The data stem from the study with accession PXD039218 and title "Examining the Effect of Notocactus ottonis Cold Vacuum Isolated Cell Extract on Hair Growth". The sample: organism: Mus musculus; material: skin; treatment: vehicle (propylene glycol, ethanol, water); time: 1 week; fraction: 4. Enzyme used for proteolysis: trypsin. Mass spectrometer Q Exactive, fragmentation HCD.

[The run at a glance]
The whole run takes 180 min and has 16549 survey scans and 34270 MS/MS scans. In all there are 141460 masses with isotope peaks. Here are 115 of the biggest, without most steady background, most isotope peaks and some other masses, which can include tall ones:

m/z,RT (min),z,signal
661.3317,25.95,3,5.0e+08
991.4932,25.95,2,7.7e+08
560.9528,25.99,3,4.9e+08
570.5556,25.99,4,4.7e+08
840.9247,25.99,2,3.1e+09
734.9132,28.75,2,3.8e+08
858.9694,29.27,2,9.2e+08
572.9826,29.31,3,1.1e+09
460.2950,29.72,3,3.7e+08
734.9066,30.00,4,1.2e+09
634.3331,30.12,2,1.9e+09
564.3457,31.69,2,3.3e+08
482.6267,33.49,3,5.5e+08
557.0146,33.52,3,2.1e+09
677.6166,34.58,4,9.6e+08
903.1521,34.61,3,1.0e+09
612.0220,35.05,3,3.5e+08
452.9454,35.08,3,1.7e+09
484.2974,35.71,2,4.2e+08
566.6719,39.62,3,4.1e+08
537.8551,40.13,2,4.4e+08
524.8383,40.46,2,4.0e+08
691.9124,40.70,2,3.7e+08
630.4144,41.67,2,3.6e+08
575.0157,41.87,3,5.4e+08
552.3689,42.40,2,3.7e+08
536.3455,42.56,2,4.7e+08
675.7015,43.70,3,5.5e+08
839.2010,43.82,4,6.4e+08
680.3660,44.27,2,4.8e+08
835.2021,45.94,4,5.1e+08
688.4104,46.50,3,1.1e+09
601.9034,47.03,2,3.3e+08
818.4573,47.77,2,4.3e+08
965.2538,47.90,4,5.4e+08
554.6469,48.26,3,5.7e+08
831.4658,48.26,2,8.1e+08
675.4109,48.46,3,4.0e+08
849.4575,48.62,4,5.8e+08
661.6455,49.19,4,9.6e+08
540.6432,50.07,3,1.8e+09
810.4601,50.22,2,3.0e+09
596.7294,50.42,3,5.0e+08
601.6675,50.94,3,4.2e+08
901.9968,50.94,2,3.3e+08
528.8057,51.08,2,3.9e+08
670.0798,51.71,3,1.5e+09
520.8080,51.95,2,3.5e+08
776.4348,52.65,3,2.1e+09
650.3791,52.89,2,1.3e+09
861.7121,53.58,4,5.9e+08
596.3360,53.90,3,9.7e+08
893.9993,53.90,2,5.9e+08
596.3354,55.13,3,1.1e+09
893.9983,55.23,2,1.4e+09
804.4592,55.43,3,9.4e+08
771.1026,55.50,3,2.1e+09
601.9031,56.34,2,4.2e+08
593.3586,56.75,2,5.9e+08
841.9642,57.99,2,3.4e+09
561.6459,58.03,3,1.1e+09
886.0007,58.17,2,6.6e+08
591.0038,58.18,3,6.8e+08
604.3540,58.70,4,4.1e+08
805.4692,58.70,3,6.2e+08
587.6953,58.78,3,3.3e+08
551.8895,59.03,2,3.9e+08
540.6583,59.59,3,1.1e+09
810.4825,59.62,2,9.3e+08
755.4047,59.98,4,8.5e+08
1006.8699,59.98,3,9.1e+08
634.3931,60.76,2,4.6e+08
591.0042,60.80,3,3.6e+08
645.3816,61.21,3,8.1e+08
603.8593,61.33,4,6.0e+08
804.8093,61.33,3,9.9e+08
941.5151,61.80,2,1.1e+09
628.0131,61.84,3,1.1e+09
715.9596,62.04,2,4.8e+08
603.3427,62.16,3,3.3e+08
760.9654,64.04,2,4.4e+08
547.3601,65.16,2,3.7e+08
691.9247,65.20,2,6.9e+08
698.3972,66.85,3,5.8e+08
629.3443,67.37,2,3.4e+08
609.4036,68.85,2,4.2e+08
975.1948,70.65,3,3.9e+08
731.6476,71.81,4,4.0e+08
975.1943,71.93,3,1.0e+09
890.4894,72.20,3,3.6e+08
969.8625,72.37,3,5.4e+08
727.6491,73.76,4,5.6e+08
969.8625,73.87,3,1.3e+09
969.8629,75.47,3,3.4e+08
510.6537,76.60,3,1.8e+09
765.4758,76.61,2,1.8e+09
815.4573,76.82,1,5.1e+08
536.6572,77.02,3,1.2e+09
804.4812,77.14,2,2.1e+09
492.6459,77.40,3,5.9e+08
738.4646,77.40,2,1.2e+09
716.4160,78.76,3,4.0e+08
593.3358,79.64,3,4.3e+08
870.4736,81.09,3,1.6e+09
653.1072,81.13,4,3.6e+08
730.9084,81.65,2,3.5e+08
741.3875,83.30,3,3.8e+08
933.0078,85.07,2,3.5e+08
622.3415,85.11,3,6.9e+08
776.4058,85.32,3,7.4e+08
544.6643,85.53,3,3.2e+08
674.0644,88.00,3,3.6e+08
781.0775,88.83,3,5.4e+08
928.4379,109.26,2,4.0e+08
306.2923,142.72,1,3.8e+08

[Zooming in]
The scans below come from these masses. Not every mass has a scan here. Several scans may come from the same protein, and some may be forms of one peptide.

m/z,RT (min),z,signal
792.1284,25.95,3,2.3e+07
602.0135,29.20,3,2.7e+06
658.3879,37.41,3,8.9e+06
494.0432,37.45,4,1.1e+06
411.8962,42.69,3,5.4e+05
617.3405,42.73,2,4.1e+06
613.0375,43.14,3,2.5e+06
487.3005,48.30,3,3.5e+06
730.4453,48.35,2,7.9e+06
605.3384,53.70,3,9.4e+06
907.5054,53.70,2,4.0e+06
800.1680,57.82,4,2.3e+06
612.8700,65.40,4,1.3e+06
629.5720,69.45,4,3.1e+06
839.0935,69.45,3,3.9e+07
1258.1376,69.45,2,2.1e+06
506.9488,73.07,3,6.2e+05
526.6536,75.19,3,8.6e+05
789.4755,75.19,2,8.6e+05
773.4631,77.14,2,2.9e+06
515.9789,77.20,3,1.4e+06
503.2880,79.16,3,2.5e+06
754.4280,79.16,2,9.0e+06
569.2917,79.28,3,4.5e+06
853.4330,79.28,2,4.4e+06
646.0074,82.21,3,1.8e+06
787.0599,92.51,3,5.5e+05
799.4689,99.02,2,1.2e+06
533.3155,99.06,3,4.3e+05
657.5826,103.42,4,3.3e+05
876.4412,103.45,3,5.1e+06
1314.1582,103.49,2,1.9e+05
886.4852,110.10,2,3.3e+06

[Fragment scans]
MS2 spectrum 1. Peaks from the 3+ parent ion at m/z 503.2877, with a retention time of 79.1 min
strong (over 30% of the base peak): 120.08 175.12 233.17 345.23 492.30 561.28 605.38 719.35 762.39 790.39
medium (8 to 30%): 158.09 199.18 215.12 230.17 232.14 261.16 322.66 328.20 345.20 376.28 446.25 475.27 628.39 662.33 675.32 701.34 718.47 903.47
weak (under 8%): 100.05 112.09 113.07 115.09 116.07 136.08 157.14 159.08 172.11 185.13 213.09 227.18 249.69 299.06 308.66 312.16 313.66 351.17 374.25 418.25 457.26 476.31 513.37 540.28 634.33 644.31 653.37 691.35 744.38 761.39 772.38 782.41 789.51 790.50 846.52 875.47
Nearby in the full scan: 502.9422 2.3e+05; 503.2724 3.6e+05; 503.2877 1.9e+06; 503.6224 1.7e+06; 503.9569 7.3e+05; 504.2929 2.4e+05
Ranked matches:
* [TMT6plex]-DTDTGALLFIGR (confidence 99%)
Source protein: Pigment epithelium-derived factor (Serpinf1, P97298, Mus musculus)
Peaks accounted for: 112.09 is R-NH3 immonium | 120.08 is F immonium | 157.14 is int AL-CO | 158.09 is y1-NH3 | 159.08 is int TG | 175.12 is y1 | 185.13 is int AL | 199.18 is int LL-CO | 215.12 is y2-NH3 | 227.18 is int LL | 230.17 is intact tag | 232.14 is y2 | 233.17 is int LF-CO | 261.16 is int LF | 328.20 is y3-NH3 | 345.20 is b1 | 345.23 is y3 | 374.25 is int LLF | 418.25 is a2 | 446.25 is b2 | 475.27 is y4-NH3 | 492.30 is y4 | 561.28 is b3 | 605.38 is y5 | 634.33 is a4 | 644.31 is b4-H2O | 662.33 is b4 | 691.35 is a5 | 701.34 is b5-H2O | 718.47 is y6 | 719.35 is b5 | 762.39 is a6 | 772.38 is b6-H2O | 789.51 is y7 | 790.39 is b6 | 846.52 is y8 | 875.47 is a7 | 903.47 is b7
Another precursor seems to contribute: [TMT6plex]-LGLDVEITTYR, 3+, precursor 503.63. Ions: 513.37 is b3 | 540.28 is y4 | 628.39 is b4 | 653.37 is y5 | 782.41 is y6

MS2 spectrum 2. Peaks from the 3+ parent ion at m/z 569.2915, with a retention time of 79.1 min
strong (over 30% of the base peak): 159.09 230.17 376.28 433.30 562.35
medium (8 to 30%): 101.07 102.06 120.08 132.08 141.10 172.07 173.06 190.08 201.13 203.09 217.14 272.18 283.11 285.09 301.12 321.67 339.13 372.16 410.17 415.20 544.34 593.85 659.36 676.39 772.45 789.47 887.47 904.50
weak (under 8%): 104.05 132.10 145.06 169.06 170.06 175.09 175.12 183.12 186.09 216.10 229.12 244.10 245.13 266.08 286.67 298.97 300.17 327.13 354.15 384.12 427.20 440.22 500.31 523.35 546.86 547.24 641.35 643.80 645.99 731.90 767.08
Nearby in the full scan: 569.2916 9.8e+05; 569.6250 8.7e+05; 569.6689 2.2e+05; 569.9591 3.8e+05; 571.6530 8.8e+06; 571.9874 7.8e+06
Ranked matches:
* DGQAMLWDLNEGK[TMT6plex] (confidence 99%)
Source protein: Small ribosomal subunit protein RACK1 (Rack1, P68040, Mus musculus)
Peaks accounted for: 101.07 is Q immonium | 102.06 is E immonium | 104.05 is M immonium | 145.06 is a2 | 159.09 is W immonium | 173.06 is b2 | 175.09 is int AM-CO | 186.09 is int GQ | 201.13 is int DL-CO | 203.09 is int AM | 216.10 is int NE-CO | 217.14 is int ML-CO | 229.12 is int DL | 230.17 is intact tag | 244.10 is int NE | 245.13 is int ML | 272.18 is int LW-CO | 283.11 is b3-H2O | 300.17 is int LW | 301.12 is b3 | 354.15 is b4-H2O | 372.16 is b4 | 376.28 is y1 | 415.20 is int LWD | 433.30 is y2 | 544.34 is y3-H2O | 562.35 is y3 | 659.36 is y4-NH3 | 676.39 is y4 | 772.45 is y5-NH3 | 789.47 is y5 | 887.47 is y6-NH3 | 904.50 is y6

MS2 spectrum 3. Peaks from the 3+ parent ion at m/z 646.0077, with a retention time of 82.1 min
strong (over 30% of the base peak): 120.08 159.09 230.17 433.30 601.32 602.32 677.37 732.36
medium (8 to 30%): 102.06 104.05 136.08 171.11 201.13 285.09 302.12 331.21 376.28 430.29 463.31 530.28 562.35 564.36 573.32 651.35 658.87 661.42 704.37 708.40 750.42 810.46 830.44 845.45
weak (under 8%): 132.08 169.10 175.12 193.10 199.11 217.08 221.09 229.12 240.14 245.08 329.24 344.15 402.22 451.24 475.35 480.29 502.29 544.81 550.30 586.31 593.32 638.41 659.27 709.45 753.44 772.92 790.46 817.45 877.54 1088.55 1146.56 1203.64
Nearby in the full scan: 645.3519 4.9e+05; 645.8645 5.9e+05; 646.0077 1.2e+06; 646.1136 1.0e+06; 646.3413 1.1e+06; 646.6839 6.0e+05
Against scan 2, this peptide measures about 230.15 Da heavier. Recurring here: that scan's y1, y2 and y3.
Ranked matches:
* [TMT6plex]-DGQAMLWDLN[Deamidated]EGK[TMT6plex] (confidence 99%)
Source protein: Small ribosomal subunit protein RACK1 (Rack1, P68040, Mus musculus)
Peaks accounted for: 102.06 is E immonium | 104.05 is M immonium | 159.09 is W immonium | 230.17 is intact tag | 344.15 is int DLN[Deamidated] | 376.28 is y1 | 402.22 is b2 | 433.30 is y2 | 502.29 is a3 | 530.28 is b3 | 562.35 is y3 | 573.32 is a4 | 601.32 is b4 | 677.37 is y4 | 704.37 is a5 | 732.36 is b5 | 790.46 is y5 | 817.45 is a6 | 845.45 is b6 | 1146.56 is b8

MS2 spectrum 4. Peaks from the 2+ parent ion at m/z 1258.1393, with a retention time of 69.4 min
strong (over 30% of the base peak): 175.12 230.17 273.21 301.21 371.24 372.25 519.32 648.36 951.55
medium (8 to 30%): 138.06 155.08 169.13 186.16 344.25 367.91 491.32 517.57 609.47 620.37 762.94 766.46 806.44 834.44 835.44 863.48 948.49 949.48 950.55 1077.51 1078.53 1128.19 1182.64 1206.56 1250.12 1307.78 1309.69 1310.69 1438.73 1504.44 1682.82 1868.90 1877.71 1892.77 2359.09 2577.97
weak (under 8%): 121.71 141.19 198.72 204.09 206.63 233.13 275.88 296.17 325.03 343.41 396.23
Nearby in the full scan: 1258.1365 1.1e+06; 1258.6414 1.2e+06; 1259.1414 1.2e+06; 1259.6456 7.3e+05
Ranked matches:
* [TMT6plex]-AAFEWNEEGAGSSPSPGLQPVR (confidence 99%)
Source protein: Pigment epithelium-derived factor (Serpinf1, P97298, Mus musculus)
Peaks accounted for: 155.08 is int PG | 175.12 is y1 | 230.17 is intact tag | 273.21 is a1 | 301.21 is b1 | 344.25 is a2 | 371.24 is y3 | 372.25 is b2 | 396.23 is int PGLQ | 491.32 is a3 | 519.32 is b3 | 620.37 is a4 | 648.36 is b4 | 766.46 is y7 | 806.44 is a5 | 834.44 is b5 | 948.49 is b6 | 950.55 is y9 | 1206.56 is b8 | 1309.69 is y14 | 1438.73 is y15

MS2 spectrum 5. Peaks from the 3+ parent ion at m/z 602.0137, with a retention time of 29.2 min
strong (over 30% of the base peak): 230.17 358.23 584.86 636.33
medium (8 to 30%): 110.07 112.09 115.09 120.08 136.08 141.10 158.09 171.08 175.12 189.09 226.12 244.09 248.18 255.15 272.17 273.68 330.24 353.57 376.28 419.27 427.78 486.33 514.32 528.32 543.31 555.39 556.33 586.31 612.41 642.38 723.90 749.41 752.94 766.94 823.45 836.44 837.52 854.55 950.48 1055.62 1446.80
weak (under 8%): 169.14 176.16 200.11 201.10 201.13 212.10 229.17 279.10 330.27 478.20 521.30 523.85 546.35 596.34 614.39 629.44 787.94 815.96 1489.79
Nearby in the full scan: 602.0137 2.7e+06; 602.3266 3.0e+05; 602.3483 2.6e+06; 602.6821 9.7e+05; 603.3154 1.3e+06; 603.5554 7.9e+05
Ranked matches:
* [TMT6plex]-QYDISNPQK[TMT6plex]PR (confidence 99%)
Source protein: Selenium-binding protein 2 (Selenbp2, Q63836, Mus musculus) (or a close relative)
Peaks accounted for: 112.09 is R-NH3 immonium | 136.08 is Y immonium | 158.09 is y1-NH3 | 175.12 is y1 | 201.13 is int IS | 212.10 is int NP | 226.12 is int PQ | 230.17 is intact tag | 255.15 is y2-NH3 | 272.17 is y2 | 279.10 is int YD | 330.24 is a1 | 358.23 is b1 | 419.27 is y5-NH3++ | 427.78 is y5++ | 486.33 is int QK[TMT6plex] | 521.30 is b2 | 528.32 is y7++ | 584.86 is y8++ | 596.34 is prec-NH3+++ | 612.41 is y3-NH3 | 629.44 is y3 | 636.33 is b3 | 642.38 is y9++ | 723.90 is y10++ | 749.41 is b4 | 766.94 is b9++ | 836.44 is b5 | 837.52 is y5-NH3 | 854.55 is y5 | 950.48 is b6 | 1055.62 is y7 | 1446.80 is y10

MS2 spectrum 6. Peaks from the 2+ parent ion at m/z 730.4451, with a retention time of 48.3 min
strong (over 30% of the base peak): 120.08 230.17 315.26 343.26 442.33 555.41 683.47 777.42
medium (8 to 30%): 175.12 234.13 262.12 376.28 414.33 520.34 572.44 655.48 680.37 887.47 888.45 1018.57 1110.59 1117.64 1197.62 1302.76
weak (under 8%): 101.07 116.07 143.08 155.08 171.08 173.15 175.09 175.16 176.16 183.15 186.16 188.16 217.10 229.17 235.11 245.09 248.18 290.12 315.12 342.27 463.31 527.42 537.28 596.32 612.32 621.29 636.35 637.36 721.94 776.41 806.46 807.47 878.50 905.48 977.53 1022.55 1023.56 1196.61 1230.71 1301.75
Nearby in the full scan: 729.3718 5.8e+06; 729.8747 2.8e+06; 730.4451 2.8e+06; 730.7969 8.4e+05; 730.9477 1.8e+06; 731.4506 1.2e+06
Ranked matches:
* [TMT6plex]-IVLQPC[Carbamidomethyl]GSK[TMT6plex] (confidence 99%)
Source protein: Corneodesmosin (Cdsn, Q7TPC1, Mus musculus)
Peaks accounted for: 101.07 is Q immonium | 230.17 is intact tag | 315.12 is int PC[Carbamidomethyl]G | 315.26 is a1 | 343.26 is b1 | 376.28 is y1 | 414.33 is a2 | 442.33 is b2 | 463.31 is y2 | 520.34 is y3 | 527.42 is a3 | 555.41 is b3 | 655.48 is a4 | 680.37 is y4 | 683.47 is b4 | 721.94 is prec-NH3++ | 777.42 is y5 | 887.47 is y6-H2O | 888.45 is y6-NH3 | 905.48 is y6 | 1018.57 is y7 | 1117.64 is y8

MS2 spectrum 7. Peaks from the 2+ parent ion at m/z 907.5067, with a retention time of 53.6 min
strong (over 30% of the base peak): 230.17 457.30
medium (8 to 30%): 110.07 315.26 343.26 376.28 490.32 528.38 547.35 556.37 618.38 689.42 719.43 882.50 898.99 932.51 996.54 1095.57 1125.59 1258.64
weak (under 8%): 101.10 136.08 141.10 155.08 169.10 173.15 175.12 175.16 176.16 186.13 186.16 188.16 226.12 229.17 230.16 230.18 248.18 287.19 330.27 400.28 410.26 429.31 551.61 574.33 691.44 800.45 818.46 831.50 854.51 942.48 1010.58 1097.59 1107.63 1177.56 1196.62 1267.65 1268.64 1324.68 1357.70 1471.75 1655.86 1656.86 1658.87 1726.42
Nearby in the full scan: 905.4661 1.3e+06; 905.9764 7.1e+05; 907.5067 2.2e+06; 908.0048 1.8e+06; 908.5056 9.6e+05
Ranked matches:
* [TMT6plex]-INVYYNEAAGNK[TMT6plex] (confidence 99%)
Source protein: Tubulin beta-2A chain (Tubb2a, Q7TMM9, Mus musculus)
Peaks accounted for: 136.08 is Y immonium | 230.17 is intact tag | 315.26 is a1 | 343.26 is b1 | 376.28 is y1 | 429.31 is a2 | 457.30 is b2 | 490.32 is y2 | 528.38 is a3 | 547.35 is y3 | 556.37 is b3 | 618.38 is y4 | 689.42 is y5 | 691.44 is a4 | 719.43 is b4 | 800.45 is y6-H2O | 818.46 is y6 | 854.51 is a5 | 882.50 is b5 | 898.99 is prec-NH3++ | 932.51 is y7 | 996.54 is b6 | 1095.57 is y8 | 1097.59 is a7 | 1125.59 is b7 | 1196.62 is b8 | 1258.64 is y9 | 1267.65 is b9 | 1324.68 is b10 | 1357.70 is y10 | 1471.75 is y11

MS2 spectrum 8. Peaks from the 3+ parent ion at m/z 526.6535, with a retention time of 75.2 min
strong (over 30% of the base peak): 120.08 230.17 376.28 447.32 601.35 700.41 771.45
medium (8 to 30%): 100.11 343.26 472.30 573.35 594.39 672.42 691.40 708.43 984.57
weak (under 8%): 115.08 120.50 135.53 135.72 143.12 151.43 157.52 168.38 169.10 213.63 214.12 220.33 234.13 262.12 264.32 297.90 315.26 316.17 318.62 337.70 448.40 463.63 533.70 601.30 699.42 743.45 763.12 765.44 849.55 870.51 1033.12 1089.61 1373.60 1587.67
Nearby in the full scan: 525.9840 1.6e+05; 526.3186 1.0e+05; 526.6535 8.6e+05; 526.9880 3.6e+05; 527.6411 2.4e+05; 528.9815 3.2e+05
Ranked matches:
* [TMT6plex]-LEQGVDLFAK[TMT6plex] (confidence 98%)
Source protein: Zinc finger, imprinted 1 (Zim1, Q8C393, Mus musculus)
Peaks accounted for: 120.08 is F immonium | 230.17 is intact tag | 315.26 is a1 | 343.26 is b1 | 376.28 is y1 | 447.32 is y2 | 472.30 is b2 | 594.39 is y3 | 984.57 is b7

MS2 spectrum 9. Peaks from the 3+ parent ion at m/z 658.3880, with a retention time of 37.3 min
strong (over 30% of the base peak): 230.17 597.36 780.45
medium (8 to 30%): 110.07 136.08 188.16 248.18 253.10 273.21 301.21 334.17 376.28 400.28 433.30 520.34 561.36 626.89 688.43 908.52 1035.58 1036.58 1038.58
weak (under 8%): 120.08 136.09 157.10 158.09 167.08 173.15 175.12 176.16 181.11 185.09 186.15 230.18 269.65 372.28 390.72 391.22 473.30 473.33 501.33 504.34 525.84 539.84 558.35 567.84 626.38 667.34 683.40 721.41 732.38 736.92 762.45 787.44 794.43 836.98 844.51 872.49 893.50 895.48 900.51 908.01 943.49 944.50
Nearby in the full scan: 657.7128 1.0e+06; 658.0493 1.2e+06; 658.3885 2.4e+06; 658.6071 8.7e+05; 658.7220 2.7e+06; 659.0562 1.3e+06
Ranked matches:
* [TMT6plex]-AVTGYK[TMT6plex]DPYSGK[TMT6plex] (confidence 99%)
Source protein: Plectin (Plec, Q9QXS1, Mus musculus)
Peaks accounted for: 136.08 is Y immonium | 230.17 is intact tag | 273.21 is a1 | 301.21 is b1 | 372.28 is a2 | 376.28 is y1 | 400.28 is b2 | 433.30 is y2 | 473.30 is int K[TMT6plex]D | 473.33 is a3 | 501.33 is b3 | 520.34 is y3 | 539.84 is b6++ | 558.35 is b4 | 597.36 is b7++ | 683.40 is y4 | 721.41 is b5 | 736.92 is y9++ | 762.45 is y5-H2O | 780.45 is y5 | 787.44 is y10++ | 836.98 is y11++ | 895.48 is y6

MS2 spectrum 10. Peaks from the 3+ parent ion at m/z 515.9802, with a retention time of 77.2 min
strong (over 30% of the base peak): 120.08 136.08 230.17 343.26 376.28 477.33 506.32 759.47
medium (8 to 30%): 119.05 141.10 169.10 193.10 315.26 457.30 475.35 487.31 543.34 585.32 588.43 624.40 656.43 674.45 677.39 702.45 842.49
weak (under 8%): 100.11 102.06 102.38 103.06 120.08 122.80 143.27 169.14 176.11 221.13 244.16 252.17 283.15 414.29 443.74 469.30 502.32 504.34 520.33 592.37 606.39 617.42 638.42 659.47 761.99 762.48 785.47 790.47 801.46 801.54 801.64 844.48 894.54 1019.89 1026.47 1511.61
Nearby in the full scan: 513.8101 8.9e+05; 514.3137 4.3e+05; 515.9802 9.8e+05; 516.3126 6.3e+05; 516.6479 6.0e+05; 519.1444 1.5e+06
Ranked matches:
* [TMT6plex]-IYPVGYFTK[TMT6plex] (confidence 99%)
Source protein: Corneodesmosin (Cdsn, Q7TPC1, Mus musculus)
Peaks accounted for: 120.08 is F immonium | 136.08 is Y immonium | 230.17 is intact tag | 315.26 is a1 | 343.26 is b1 | 376.28 is y1 | 477.33 is y2 | 506.32 is b2 | 606.39 is y3-H2O | 624.40 is y3 | 674.45 is a4 | 702.45 is b4 | 759.47 is b5 | 844.48 is y5

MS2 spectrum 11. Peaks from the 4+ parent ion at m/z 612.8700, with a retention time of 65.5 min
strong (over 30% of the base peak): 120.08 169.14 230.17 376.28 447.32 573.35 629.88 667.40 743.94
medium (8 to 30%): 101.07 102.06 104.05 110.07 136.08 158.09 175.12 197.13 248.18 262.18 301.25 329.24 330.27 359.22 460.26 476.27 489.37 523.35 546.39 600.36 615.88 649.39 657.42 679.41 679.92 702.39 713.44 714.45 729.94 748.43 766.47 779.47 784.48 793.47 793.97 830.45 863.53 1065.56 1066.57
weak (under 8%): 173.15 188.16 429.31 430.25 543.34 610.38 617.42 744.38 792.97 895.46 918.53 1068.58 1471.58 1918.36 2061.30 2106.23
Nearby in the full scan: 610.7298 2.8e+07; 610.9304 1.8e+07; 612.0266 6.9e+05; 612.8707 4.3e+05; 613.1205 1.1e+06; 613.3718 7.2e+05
Ranked matches:
* [TMT6plex]-ETLEQAK[TMT6plex]VEVPVGSFK[TMT6plex] (confidence 99%)
Source protein: Plectin (Plec, Q9QXS1, Mus musculus)
Peaks accounted for: 101.07 is Q immonium | 102.06 is E immonium | 120.08 is F immonium | 169.14 is int VP-CO | 197.13 is int VP | 230.17 is intact tag | 262.18 is y2++ | 359.22 is b1 | 376.28 is y1 | 429.31 is int AK[TMT6plex] | 460.26 is b2 | 523.35 is y2 | 573.35 is b3 | 610.38 is y3 | 629.88 is b7++ | 649.39 is y4-H2O | 657.42 is int AK[TMT6plex]VE | 667.40 is y4 | 679.41 is b8++ | 679.92 is b8++ iso1 | 702.39 is b4 | 743.94 is b9++ | 766.47 is y5 | 793.47 is b10++ | 793.97 is b10++ iso1 | 830.45 is b5 | 863.53 is y6

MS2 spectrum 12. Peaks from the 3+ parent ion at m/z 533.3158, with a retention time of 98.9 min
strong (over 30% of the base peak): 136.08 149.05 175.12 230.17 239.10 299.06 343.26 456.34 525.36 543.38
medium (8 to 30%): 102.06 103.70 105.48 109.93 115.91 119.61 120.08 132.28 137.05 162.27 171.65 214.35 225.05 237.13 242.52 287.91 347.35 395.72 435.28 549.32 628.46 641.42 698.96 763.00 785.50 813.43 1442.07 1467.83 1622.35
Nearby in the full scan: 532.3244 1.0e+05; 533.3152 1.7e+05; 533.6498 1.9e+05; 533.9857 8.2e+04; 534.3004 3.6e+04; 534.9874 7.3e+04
Ranked matches:
* [TMT6plex]-IISLETYNLFR (confidence 99%)
Source protein: Plectin (Plec, Q9QXS1, Mus musculus)
Peaks accounted for: 102.06 is E immonium | 120.08 is F immonium | 136.08 is Y immonium | 175.12 is y1 | 230.17 is intact tag | 343.26 is b1 | 435.28 is y3 | 456.34 is b2 | 525.36 is b3-H2O | 543.38 is b3 | 549.32 is y4 | 785.50 is b5 | 813.43 is y6

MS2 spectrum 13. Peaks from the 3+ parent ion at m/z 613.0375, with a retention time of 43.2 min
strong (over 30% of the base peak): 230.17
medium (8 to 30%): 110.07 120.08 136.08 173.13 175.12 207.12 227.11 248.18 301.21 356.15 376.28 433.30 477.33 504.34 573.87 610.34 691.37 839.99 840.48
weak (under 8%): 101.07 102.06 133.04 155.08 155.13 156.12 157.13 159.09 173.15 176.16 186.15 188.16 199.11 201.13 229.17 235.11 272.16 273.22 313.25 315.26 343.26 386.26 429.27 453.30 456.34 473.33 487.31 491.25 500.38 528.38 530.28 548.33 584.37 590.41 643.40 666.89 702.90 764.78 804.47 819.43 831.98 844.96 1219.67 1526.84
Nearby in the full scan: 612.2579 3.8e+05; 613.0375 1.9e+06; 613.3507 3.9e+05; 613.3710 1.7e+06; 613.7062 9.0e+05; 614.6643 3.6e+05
Ranked matches:
* [TMT6plex]-AQFDQLK[TMT6plex]DGK[TMT6plex] (confidence 99%)
Source protein: Plectin (Plec, Q9QXS1, Mus musculus)
Peaks accounted for: 101.07 is Q immonium | 120.08 is F immonium | 230.17 is intact tag | 273.22 is a1 | 301.21 is b1 | 376.28 is y1 | 429.27 is b2 | 433.30 is y2 | 453.30 is y4++ | 548.33 is y3 | 573.87 is y6++ | 643.40 is int LK[TMT6plex]DG | 691.37 is b4 | 702.90 is b8++ | 819.43 is b5

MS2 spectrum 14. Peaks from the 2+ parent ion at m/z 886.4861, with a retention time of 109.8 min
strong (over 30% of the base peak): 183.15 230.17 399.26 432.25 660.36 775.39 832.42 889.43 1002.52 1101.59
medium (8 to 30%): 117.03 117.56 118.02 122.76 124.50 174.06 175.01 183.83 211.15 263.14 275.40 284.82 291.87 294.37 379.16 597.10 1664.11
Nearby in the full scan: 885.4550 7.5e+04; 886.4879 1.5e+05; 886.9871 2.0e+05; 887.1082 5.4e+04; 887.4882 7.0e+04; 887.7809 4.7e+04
Ranked matches:
* [TMT6plex]-AMVEN[Deamidated]GGLVTGNPLGI (confidence 99%)
Source protein: Very long-chain specific acyl-CoA dehydrogenase, mitochondrial (Acadvl, P50544, Mus musculus)
Peaks accounted for: 183.15 is int PL-CO | 211.15 is int PL | 230.17 is intact tag | 399.26 is y4 | 432.25 is b2 | 660.36 is b4 | 775.39 is b5 | 832.42 is b6 | 889.43 is b7 | 1002.52 is b8 | 1101.59 is b9

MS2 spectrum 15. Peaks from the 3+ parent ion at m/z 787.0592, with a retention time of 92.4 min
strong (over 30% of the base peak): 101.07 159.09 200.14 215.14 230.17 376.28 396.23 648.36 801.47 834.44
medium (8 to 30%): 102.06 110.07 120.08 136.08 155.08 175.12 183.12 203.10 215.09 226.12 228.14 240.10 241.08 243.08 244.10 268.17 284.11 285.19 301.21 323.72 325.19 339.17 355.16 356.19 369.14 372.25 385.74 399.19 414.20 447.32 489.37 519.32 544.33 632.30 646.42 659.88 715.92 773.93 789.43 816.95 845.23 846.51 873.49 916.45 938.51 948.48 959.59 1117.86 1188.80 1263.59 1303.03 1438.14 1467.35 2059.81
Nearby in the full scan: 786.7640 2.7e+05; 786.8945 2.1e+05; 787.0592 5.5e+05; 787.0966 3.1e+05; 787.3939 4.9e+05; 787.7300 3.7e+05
Relative to scan 4, this peptide measures about 156.11 Da lighter. Shared peaks include that scan's b1, b2, b3, b4, b5 and b6. Shifted by that mass: that scan's y3 to 215.14 (y2 here).
Ranked matches:
* [TMT6plex]-AAFEWNEEGAGSSPSPGLQPV (confidence 90%)
Source protein: Pigment epithelium-derived factor (Serpinf1, P97298, Mus musculus)
Peaks accounted for: 101.07 is Q immonium | 102.06 is E immonium | 120.08 is F immonium | 159.09 is W immonium | 215.14 is y2 | 230.17 is intact tag | 268.17 is int PGL | 301.21 is b1 | 325.19 is y3-H2O | 339.17 is int PSPG | 372.25 is b2 | 396.23 is int PGLQ | 519.32 is b3 | 648.36 is b4 | 834.44 is b5 | 948.48 is b6 | 1263.59 is b9

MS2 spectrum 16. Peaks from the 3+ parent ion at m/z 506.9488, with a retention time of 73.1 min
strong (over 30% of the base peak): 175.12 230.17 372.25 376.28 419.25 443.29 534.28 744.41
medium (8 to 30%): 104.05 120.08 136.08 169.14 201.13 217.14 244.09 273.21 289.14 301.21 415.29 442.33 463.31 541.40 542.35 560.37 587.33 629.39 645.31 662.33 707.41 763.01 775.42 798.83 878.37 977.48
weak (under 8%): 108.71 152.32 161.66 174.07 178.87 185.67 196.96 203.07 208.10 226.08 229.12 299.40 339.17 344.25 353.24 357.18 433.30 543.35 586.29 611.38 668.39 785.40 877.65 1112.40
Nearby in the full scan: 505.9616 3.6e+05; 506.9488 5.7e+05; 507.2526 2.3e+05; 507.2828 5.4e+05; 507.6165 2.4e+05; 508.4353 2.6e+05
Ranked matches:
* [TMT6plex]-AAAVSDIQDLMR (confidence 99%)
Source protein: 26S proteasome non-ATPase regulatory subunit 9 (Psmd9, Q9CR00, Mus musculus)
Peaks accounted for: 104.05 is M immonium | 175.12 is y1 | 201.13 is int DI-CO | 203.07 is int SD | 229.12 is int DI | 230.17 is intact tag | 244.09 is int QD | 273.21 is a1 | 289.14 is y2-NH3 | 301.21 is b1 | 344.25 is a2 | 357.18 is int DIQ | 372.25 is b2 | 415.29 is a3 | 419.25 is y3 | 443.29 is b3 | 534.28 is y4 | 542.35 is b4 | 611.38 is b5-H2O | 629.39 is b5 | 645.31 is y5-NH3 | 662.33 is y5 | 744.41 is b6 | 775.42 is y6 | 977.48 is y8

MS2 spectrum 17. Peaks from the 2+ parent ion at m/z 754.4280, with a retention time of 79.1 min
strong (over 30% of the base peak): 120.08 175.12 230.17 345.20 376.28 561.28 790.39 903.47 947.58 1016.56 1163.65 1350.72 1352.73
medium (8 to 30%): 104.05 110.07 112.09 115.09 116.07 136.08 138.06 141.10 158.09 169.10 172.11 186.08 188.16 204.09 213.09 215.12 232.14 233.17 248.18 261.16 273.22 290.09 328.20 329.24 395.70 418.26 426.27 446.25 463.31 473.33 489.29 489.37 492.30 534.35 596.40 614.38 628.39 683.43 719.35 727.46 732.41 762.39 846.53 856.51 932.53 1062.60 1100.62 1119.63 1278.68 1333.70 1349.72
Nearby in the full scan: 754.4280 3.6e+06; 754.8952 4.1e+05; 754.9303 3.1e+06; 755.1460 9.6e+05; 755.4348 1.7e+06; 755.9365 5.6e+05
The same neutral mass as scan 1, in a different charge state and at about the same time. Recurring here: scan 1's b3, b5, b6, b7, y1, y2, y4 and y8.
Ranked matches:
* [TMT6plex]-DTDTGALLFIGR (confidence 99%)
Source protein: Pigment epithelium-derived factor (Serpinf1, P97298, Mus musculus)
Peaks accounted for: 112.09 is R-NH3 immonium | 120.08 is F immonium | 158.09 is y1-NH3 | 175.12 is y1 | 215.12 is y2-NH3 | 230.17 is intact tag | 232.14 is y2 | 233.17 is int LF-CO | 261.16 is int LF | 328.20 is y3-NH3 | 345.20 is b1 | 418.26 is a2 | 446.25 is b2 | 492.30 is y4 | 561.28 is b3 | 719.35 is b5 | 762.39 is a6 | 790.39 is b6 | 846.53 is y8 | 903.47 is b7 | 947.58 is y9 | 1016.56 is b8 | 1062.60 is y10 | 1163.65 is y11

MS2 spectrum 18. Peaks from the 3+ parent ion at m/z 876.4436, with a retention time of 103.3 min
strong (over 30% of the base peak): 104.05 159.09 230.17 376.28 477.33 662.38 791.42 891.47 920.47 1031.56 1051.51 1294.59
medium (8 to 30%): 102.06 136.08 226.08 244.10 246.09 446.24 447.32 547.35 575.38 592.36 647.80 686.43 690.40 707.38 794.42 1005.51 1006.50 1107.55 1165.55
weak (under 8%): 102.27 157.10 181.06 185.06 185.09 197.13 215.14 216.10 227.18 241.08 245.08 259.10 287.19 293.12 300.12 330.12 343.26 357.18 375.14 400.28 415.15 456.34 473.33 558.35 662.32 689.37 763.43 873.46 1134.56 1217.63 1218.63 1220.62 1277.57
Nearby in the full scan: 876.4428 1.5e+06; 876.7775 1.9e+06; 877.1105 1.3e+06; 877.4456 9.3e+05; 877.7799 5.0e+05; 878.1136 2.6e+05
Ranked matches:
* [TMT6plex]-GLFDEEMNEILTDPSDDTK[TMT6plex] (confidence 99%)
Source protein: Plectin (Plec, Q9QXS1, Mus musculus)
Peaks accounted for: 102.06 is E immonium | 104.05 is M immonium | 157.10 is int PS-CO | 185.09 is int PS | 197.13 is int LT-H2O | 215.14 is int LT | 216.10 is int NE-CO | 226.08 is int NE-H2O | 227.18 is int IL | 230.17 is intact tag | 241.08 is int EE-H2O | 244.10 is int NE | 245.08 is int DE | 246.09 is int MN | 259.10 is int EE | 287.19 is b1 | 300.12 is int DPS | 357.18 is int NEI | 375.14 is int EMN | 376.28 is y1 | 400.28 is b2 | 415.15 is int DPSD | 446.24 is y6++ | 477.33 is y2 | 547.35 is b3 | 592.36 is y3 | 662.38 is b4 | 689.37 is y4-H2O | 707.38 is y4 | 763.43 is a5 | 791.42 is b5 | 794.42 is y5 | 873.46 is y6-H2O | 891.47 is y6 | 920.47 is b6 | 1006.50 is y7 | 1051.51 is b7 | 1107.55 is y8 | 1165.55 is b8 | 1220.62 is y9 | 1277.57 is b9-NH3 | 1294.59 is b9

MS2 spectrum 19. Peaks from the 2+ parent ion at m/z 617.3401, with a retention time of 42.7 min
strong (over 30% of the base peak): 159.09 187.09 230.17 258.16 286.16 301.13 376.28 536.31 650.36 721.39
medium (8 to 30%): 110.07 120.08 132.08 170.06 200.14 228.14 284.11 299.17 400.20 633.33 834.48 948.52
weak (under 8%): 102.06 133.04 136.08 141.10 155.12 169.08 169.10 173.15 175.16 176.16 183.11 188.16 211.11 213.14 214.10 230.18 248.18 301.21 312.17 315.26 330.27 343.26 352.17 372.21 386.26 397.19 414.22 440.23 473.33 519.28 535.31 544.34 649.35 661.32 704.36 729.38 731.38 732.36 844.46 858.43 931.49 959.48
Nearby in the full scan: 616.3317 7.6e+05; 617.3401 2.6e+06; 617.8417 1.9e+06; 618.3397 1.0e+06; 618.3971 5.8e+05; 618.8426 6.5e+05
Ranked matches:
* VWNLANC[Carbamidomethyl]K[TMT6plex] (confidence 99%)
Source protein: Small ribosomal subunit protein RACK1 (Rack1, P68040, Mus musculus)
Peaks accounted for: 133.04 is C(cam) immonium | 159.09 is W immonium | 200.14 is int NL-CO | 228.14 is int NL | 230.17 is intact tag | 258.16 is a2 | 286.16 is b2 | 299.17 is int NLA | 301.13 is int WN | 372.21 is a3 | 376.28 is y1 | 400.20 is b3 | 414.22 is int WNL | 519.28 is y2-NH3 | 536.31 is y2 | 633.33 is y3-NH3 | 650.36 is y3 | 704.36 is y4-NH3 | 721.39 is y4 | 834.48 is y5 | 931.49 is y6-NH3 | 948.52 is y6

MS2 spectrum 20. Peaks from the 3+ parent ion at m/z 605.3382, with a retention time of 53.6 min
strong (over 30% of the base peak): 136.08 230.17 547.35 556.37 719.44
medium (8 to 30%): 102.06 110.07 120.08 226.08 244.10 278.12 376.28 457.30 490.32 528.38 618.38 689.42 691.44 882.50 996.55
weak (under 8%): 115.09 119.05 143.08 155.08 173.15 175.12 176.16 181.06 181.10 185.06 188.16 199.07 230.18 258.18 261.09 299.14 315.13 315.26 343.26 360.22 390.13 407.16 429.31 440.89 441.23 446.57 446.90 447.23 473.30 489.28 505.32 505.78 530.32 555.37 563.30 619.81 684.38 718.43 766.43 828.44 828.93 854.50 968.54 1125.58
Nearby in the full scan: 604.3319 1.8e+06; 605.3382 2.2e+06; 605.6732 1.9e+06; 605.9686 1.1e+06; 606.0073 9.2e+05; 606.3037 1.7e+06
Same neutral mass as scan 7, at another charge and at about the same time. Recurring here: that scan's b5, b6, b7, y1, y2, y3, y4 and y5.
Ranked matches:
* [TMT6plex]-INVYYNEAAGNK[TMT6plex] (confidence 99%)
Source protein: Tubulin beta-2A chain (Tubb2a, Q7TMM9, Mus musculus)
Peaks accounted for: 102.06 is E immonium | 115.09 is int AA-CO | 136.08 is Y immonium | 143.08 is int AA | 226.08 is int NE-H2O | 230.17 is intact tag | 244.10 is int NE | 278.12 is int YN | 315.13 is int NEA | 315.26 is a1 | 343.26 is b1 | 376.28 is y1 | 407.16 is int YNE | 429.31 is a2 | 457.30 is b2 | 473.30 is y2-NH3 | 490.32 is y2 | 528.38 is a3 | 530.32 is y3-NH3 | 547.35 is y3 | 556.37 is b3 | 618.38 is y4 | 689.42 is y5 | 691.44 is a4 | 719.44 is b4 | 854.50 is a5 | 882.50 is b5 | 996.55 is b6 | 1125.58 is b7

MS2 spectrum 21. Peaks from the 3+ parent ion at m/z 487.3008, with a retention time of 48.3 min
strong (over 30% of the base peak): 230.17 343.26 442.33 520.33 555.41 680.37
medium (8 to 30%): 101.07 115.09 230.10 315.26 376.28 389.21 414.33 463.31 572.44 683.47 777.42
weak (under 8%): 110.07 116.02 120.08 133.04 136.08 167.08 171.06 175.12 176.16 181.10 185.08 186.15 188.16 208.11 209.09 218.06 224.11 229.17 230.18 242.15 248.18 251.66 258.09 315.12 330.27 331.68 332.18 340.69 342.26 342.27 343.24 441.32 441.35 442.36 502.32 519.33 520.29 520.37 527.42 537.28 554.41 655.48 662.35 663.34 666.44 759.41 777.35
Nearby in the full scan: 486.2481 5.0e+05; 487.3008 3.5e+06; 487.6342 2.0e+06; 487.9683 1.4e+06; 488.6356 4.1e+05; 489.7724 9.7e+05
Same neutral mass as scan 6, at another charge and at about the same time. Recurring here: that scan's b2, b3, b4, y1, y2, y3, y4 and y5.
Ranked matches:
* [TMT6plex]-IVLQPC[Carbamidomethyl]GSK[TMT6plex] (confidence 99%)
Source protein: Corneodesmosin (Cdsn, Q7TPC1, Mus musculus)
Peaks accounted for: 101.07 is Q immonium | 133.04 is C(cam) immonium | 218.06 is int C[Carbamidomethyl]G | 230.10 is int PC[Carbamidomethyl]-CO | 230.17 is intact tag | 242.15 is int LQ | 251.66 is y3-H2O++ | 258.09 is int PC[Carbamidomethyl] | 315.12 is int PC[Carbamidomethyl]G | 315.26 is a1 | 331.68 is y4-H2O++ | 332.18 is y4-NH3++ | 340.69 is y4++ | 343.26 is b1 | 376.28 is y1 | 389.21 is y5++ | 414.33 is a2 | 442.33 is b2 | 463.31 is y2 | 502.32 is y3-H2O | 520.33 is y3 | 527.42 is a3 | 555.41 is b3 | 655.48 is a4 | 662.35 is y4-H2O | 663.34 is y4-NH3 | 666.44 is b4-NH3 | 680.37 is y4 | 683.47 is b4 | 759.41 is y5-H2O | 777.42 is y5

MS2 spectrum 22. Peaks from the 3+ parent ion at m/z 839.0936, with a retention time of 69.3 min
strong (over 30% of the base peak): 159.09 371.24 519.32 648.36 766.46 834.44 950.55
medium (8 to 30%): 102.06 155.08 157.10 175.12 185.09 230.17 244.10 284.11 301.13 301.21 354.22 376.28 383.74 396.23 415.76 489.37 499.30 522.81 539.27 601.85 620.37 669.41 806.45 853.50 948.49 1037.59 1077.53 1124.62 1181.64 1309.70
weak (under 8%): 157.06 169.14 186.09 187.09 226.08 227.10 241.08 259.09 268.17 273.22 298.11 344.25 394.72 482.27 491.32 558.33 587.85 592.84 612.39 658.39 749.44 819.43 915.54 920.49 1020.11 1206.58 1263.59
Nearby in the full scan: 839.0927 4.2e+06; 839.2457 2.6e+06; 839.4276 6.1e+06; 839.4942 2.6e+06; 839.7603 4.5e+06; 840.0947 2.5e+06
The same neutral mass as scan 4, in a different charge state and at about the same time. The peaks in common include that scan's b5, b6, b8, y1, y3, y7, y9 and y14.
Ranked matches:
* [TMT6plex]-AAFEWNEEGAGSSPSPGLQPVR (confidence 99%)
Source protein: Pigment epithelium-derived factor (Serpinf1, P97298, Mus musculus)
Peaks accounted for: 102.06 is E immonium | 155.08 is int PG | 157.10 is int SP-CO | 159.09 is W immonium | 175.12 is y1 | 185.09 is int SP | 186.09 is int GAG | 226.08 is int NE-H2O | 230.17 is intact tag | 241.08 is int EE-H2O | 244.10 is int NE | 259.09 is int EE | 268.17 is int PGL | 273.22 is a1 | 301.13 is int WN | 301.21 is b1 | 344.25 is a2 | 354.22 is y3-NH3 | 371.24 is y3 | 383.74 is y7++ | 396.23 is int PGLQ | 482.27 is y4-NH3 | 491.32 is a3 | 499.30 is y4 | 519.32 is b3 | 612.39 is y5 | 620.37 is a4 | 648.36 is b4 | 669.41 is y6 | 749.44 is y7-NH3 | 766.46 is y7 | 806.45 is a5 | 834.44 is b5 | 853.50 is y8 | 920.49 is a6 | 948.49 is b6 | 950.55 is y9 | 1037.59 is y10 | 1077.53 is b7 | 1124.62 is y11 | 1181.64 is y12 | 1206.58 is b8 | 1263.59 is b9 | 1309.70 is y14

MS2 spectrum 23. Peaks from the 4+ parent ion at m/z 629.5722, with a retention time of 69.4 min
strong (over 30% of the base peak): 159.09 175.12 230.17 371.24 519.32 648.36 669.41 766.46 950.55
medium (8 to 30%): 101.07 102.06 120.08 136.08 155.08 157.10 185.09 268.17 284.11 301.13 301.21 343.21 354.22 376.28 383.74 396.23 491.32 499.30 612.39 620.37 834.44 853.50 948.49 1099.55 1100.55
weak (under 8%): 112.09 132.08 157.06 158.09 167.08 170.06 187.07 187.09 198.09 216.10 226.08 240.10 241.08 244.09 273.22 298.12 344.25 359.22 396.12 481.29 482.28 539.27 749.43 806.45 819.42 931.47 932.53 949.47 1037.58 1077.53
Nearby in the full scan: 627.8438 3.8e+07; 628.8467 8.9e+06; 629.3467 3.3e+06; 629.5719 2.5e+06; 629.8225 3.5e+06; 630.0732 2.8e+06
The same neutral mass as scan 22, at another charge and at about the same time. Shared peaks include that scan's y4, y5, y6, y7, y7++, y8, y9 and y10.
Ranked matches:
* [TMT6plex]-AAFEWNEEGAGSSPSPGLQPVR (confidence 99%)
Source protein: Pigment epithelium-derived factor (Serpinf1, P97298, Mus musculus)
Peaks accounted for: 101.07 is Q immonium | 102.06 is E immonium | 112.09 is R-NH3 immonium | 120.08 is F immonium | 155.08 is int PG | 157.10 is int SP-CO | 158.09 is y1-NH3 | 159.09 is W immonium | 167.08 is int SP-H2O | 175.12 is y1 | 185.09 is int SP | 187.07 is int EG | 198.09 is int AGS-H2O | 216.10 is int AGS | 226.08 is int NE-H2O | 230.17 is intact tag | 244.09 is int NE | 268.17 is int PGL | 273.22 is a1 | 301.13 is int WN | 301.21 is b1 | 344.25 is a2 | 354.22 is y3-NH3 | 371.24 is y3 | 383.74 is y7++ | 396.23 is int PGLQ | 481.29 is y4-H2O | 482.28 is y4-NH3 | 491.32 is a3 | 499.30 is y4 | 519.32 is b3 | 612.39 is y5 | 620.37 is a4 | 648.36 is b4 | 669.41 is y6 | 749.43 is y7-NH3 | 766.46 is y7 | 806.45 is a5 | 834.44 is b5 | 853.50 is y8 | 931.47 is b6-NH3 | 932.53 is y9-H2O | 948.49 is b6 | 950.55 is y9 | 1037.58 is y10 | 1077.53 is b7

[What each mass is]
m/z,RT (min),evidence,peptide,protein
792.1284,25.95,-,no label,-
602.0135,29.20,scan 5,[TMT6plex]-QYDISNPQK[TMT6plex]PR,Selenbp2 (or a close relative)
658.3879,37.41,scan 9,[TMT6plex]-AVTGYK[TMT6plex]DPYSGK[TMT6plex],Plec
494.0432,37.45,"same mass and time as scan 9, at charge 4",[TMT6plex]-AVTGYK[TMT6plex]DPYSGK[TMT6plex],Plec
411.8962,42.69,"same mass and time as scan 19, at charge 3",VWNLANC[Carbamidomethyl]K[TMT6plex],Rack1
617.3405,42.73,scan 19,VWNLANC[Carbamidomethyl]K[TMT6plex],Rack1
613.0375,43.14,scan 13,[TMT6plex]-AQFDQLK[TMT6plex]DGK[TMT6plex],Plec
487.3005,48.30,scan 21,[TMT6plex]-IVLQPC[Carbamidomethyl]GSK[TMT6plex],Cdsn
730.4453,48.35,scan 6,[TMT6plex]-IVLQPC[Carbamidomethyl]GSK[TMT6plex],Cdsn
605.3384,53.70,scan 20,[TMT6plex]-INVYYNEAAGNK[TMT6plex],Tubb2a
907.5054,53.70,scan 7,[TMT6plex]-INVYYNEAAGNK[TMT6plex],Tubb2a
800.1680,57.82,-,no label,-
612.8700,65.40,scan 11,[TMT6plex]-ETLEQAK[TMT6plex]VEVPVGSFK[TMT6plex],Plec
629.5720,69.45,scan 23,[TMT6plex]-AAFEWNEEGAGSSPSPGLQPVR,Serpinf1
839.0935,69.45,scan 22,[TMT6plex]-AAFEWNEEGAGSSPSPGLQPVR,Serpinf1
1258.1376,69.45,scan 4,[TMT6plex]-AAFEWNEEGAGSSPSPGLQPVR,Serpinf1
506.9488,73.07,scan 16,[TMT6plex]-AAAVSDIQDLMR,Psmd9
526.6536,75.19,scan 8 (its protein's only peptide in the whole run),[TMT6plex]-LEQGVDLFAK[TMT6plex],Zim1 (rests on one peptide)
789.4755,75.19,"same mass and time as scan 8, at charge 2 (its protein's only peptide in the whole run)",[TMT6plex]-LEQGVDLFAK[TMT6plex],Zim1 (rests on one peptide)
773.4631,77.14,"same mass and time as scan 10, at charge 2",[TMT6plex]-IYPVGYFTK[TMT6plex],Cdsn
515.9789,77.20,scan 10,[TMT6plex]-IYPVGYFTK[TMT6plex],Cdsn
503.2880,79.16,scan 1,[TMT6plex]-DTDTGALLFIGR,Serpinf1
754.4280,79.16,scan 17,[TMT6plex]-DTDTGALLFIGR,Serpinf1
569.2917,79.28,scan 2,DGQAMLWDLNEGK[TMT6plex],Rack1
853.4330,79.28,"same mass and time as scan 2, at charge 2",DGQAMLWDLNEGK[TMT6plex],Rack1
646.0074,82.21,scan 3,[TMT6plex]-DGQAMLWDLN[Deamidated]EGK[TMT6plex],Rack1
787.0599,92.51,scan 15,[TMT6plex]-AAFEWNEEGAGSSPSPGLQPV,Serpinf1
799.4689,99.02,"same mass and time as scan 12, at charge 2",[TMT6plex]-IISLETYNLFR,Plec
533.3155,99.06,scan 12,[TMT6plex]-IISLETYNLFR,Plec
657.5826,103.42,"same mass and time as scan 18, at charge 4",[TMT6plex]-GLFDEEMNEILTDPSDDTK[TMT6plex],Plec
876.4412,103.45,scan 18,[TMT6plex]-GLFDEEMNEILTDPSDDTK[TMT6plex],Plec
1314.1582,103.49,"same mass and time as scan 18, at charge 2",[TMT6plex]-GLFDEEMNEILTDPSDDTK[TMT6plex],Plec
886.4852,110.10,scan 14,[TMT6plex]-AMVEN[Deamidated]GGLVTGNPLGI,Acadvl

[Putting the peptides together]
- Scans 1, 4, 15, 17, 22 and 23: 3 peptides of Pigment epithelium-derived factor (Serpinf1, P97298, Mus musculus). These scans cover residues 359-380 and 399-410 of its 417 residues.
- Scans 2, 3 and 19: 2 peptides of Small ribosomal subunit protein RACK1 (Rack1, P68040, Mus musculus). These scans cover residues 176-183 and 213-225 of its 317 residues.
- Scans 6, 10 and 21: 2 peptides of Corneodesmosin (Cdsn, Q7TPC1, Mus musculus). These scans cover residues 345-353 and 471-479 of its 561 residues.
- Scans 9, 11, 12, 13 and 18: 5 peptides of Plectin (Plec, Q9QXS1, Mus musculus). These scans cover residues 3376-3391, 3470-3479, 3801-3811, 4154-4165 and 4214-4232 of its 4691 residues.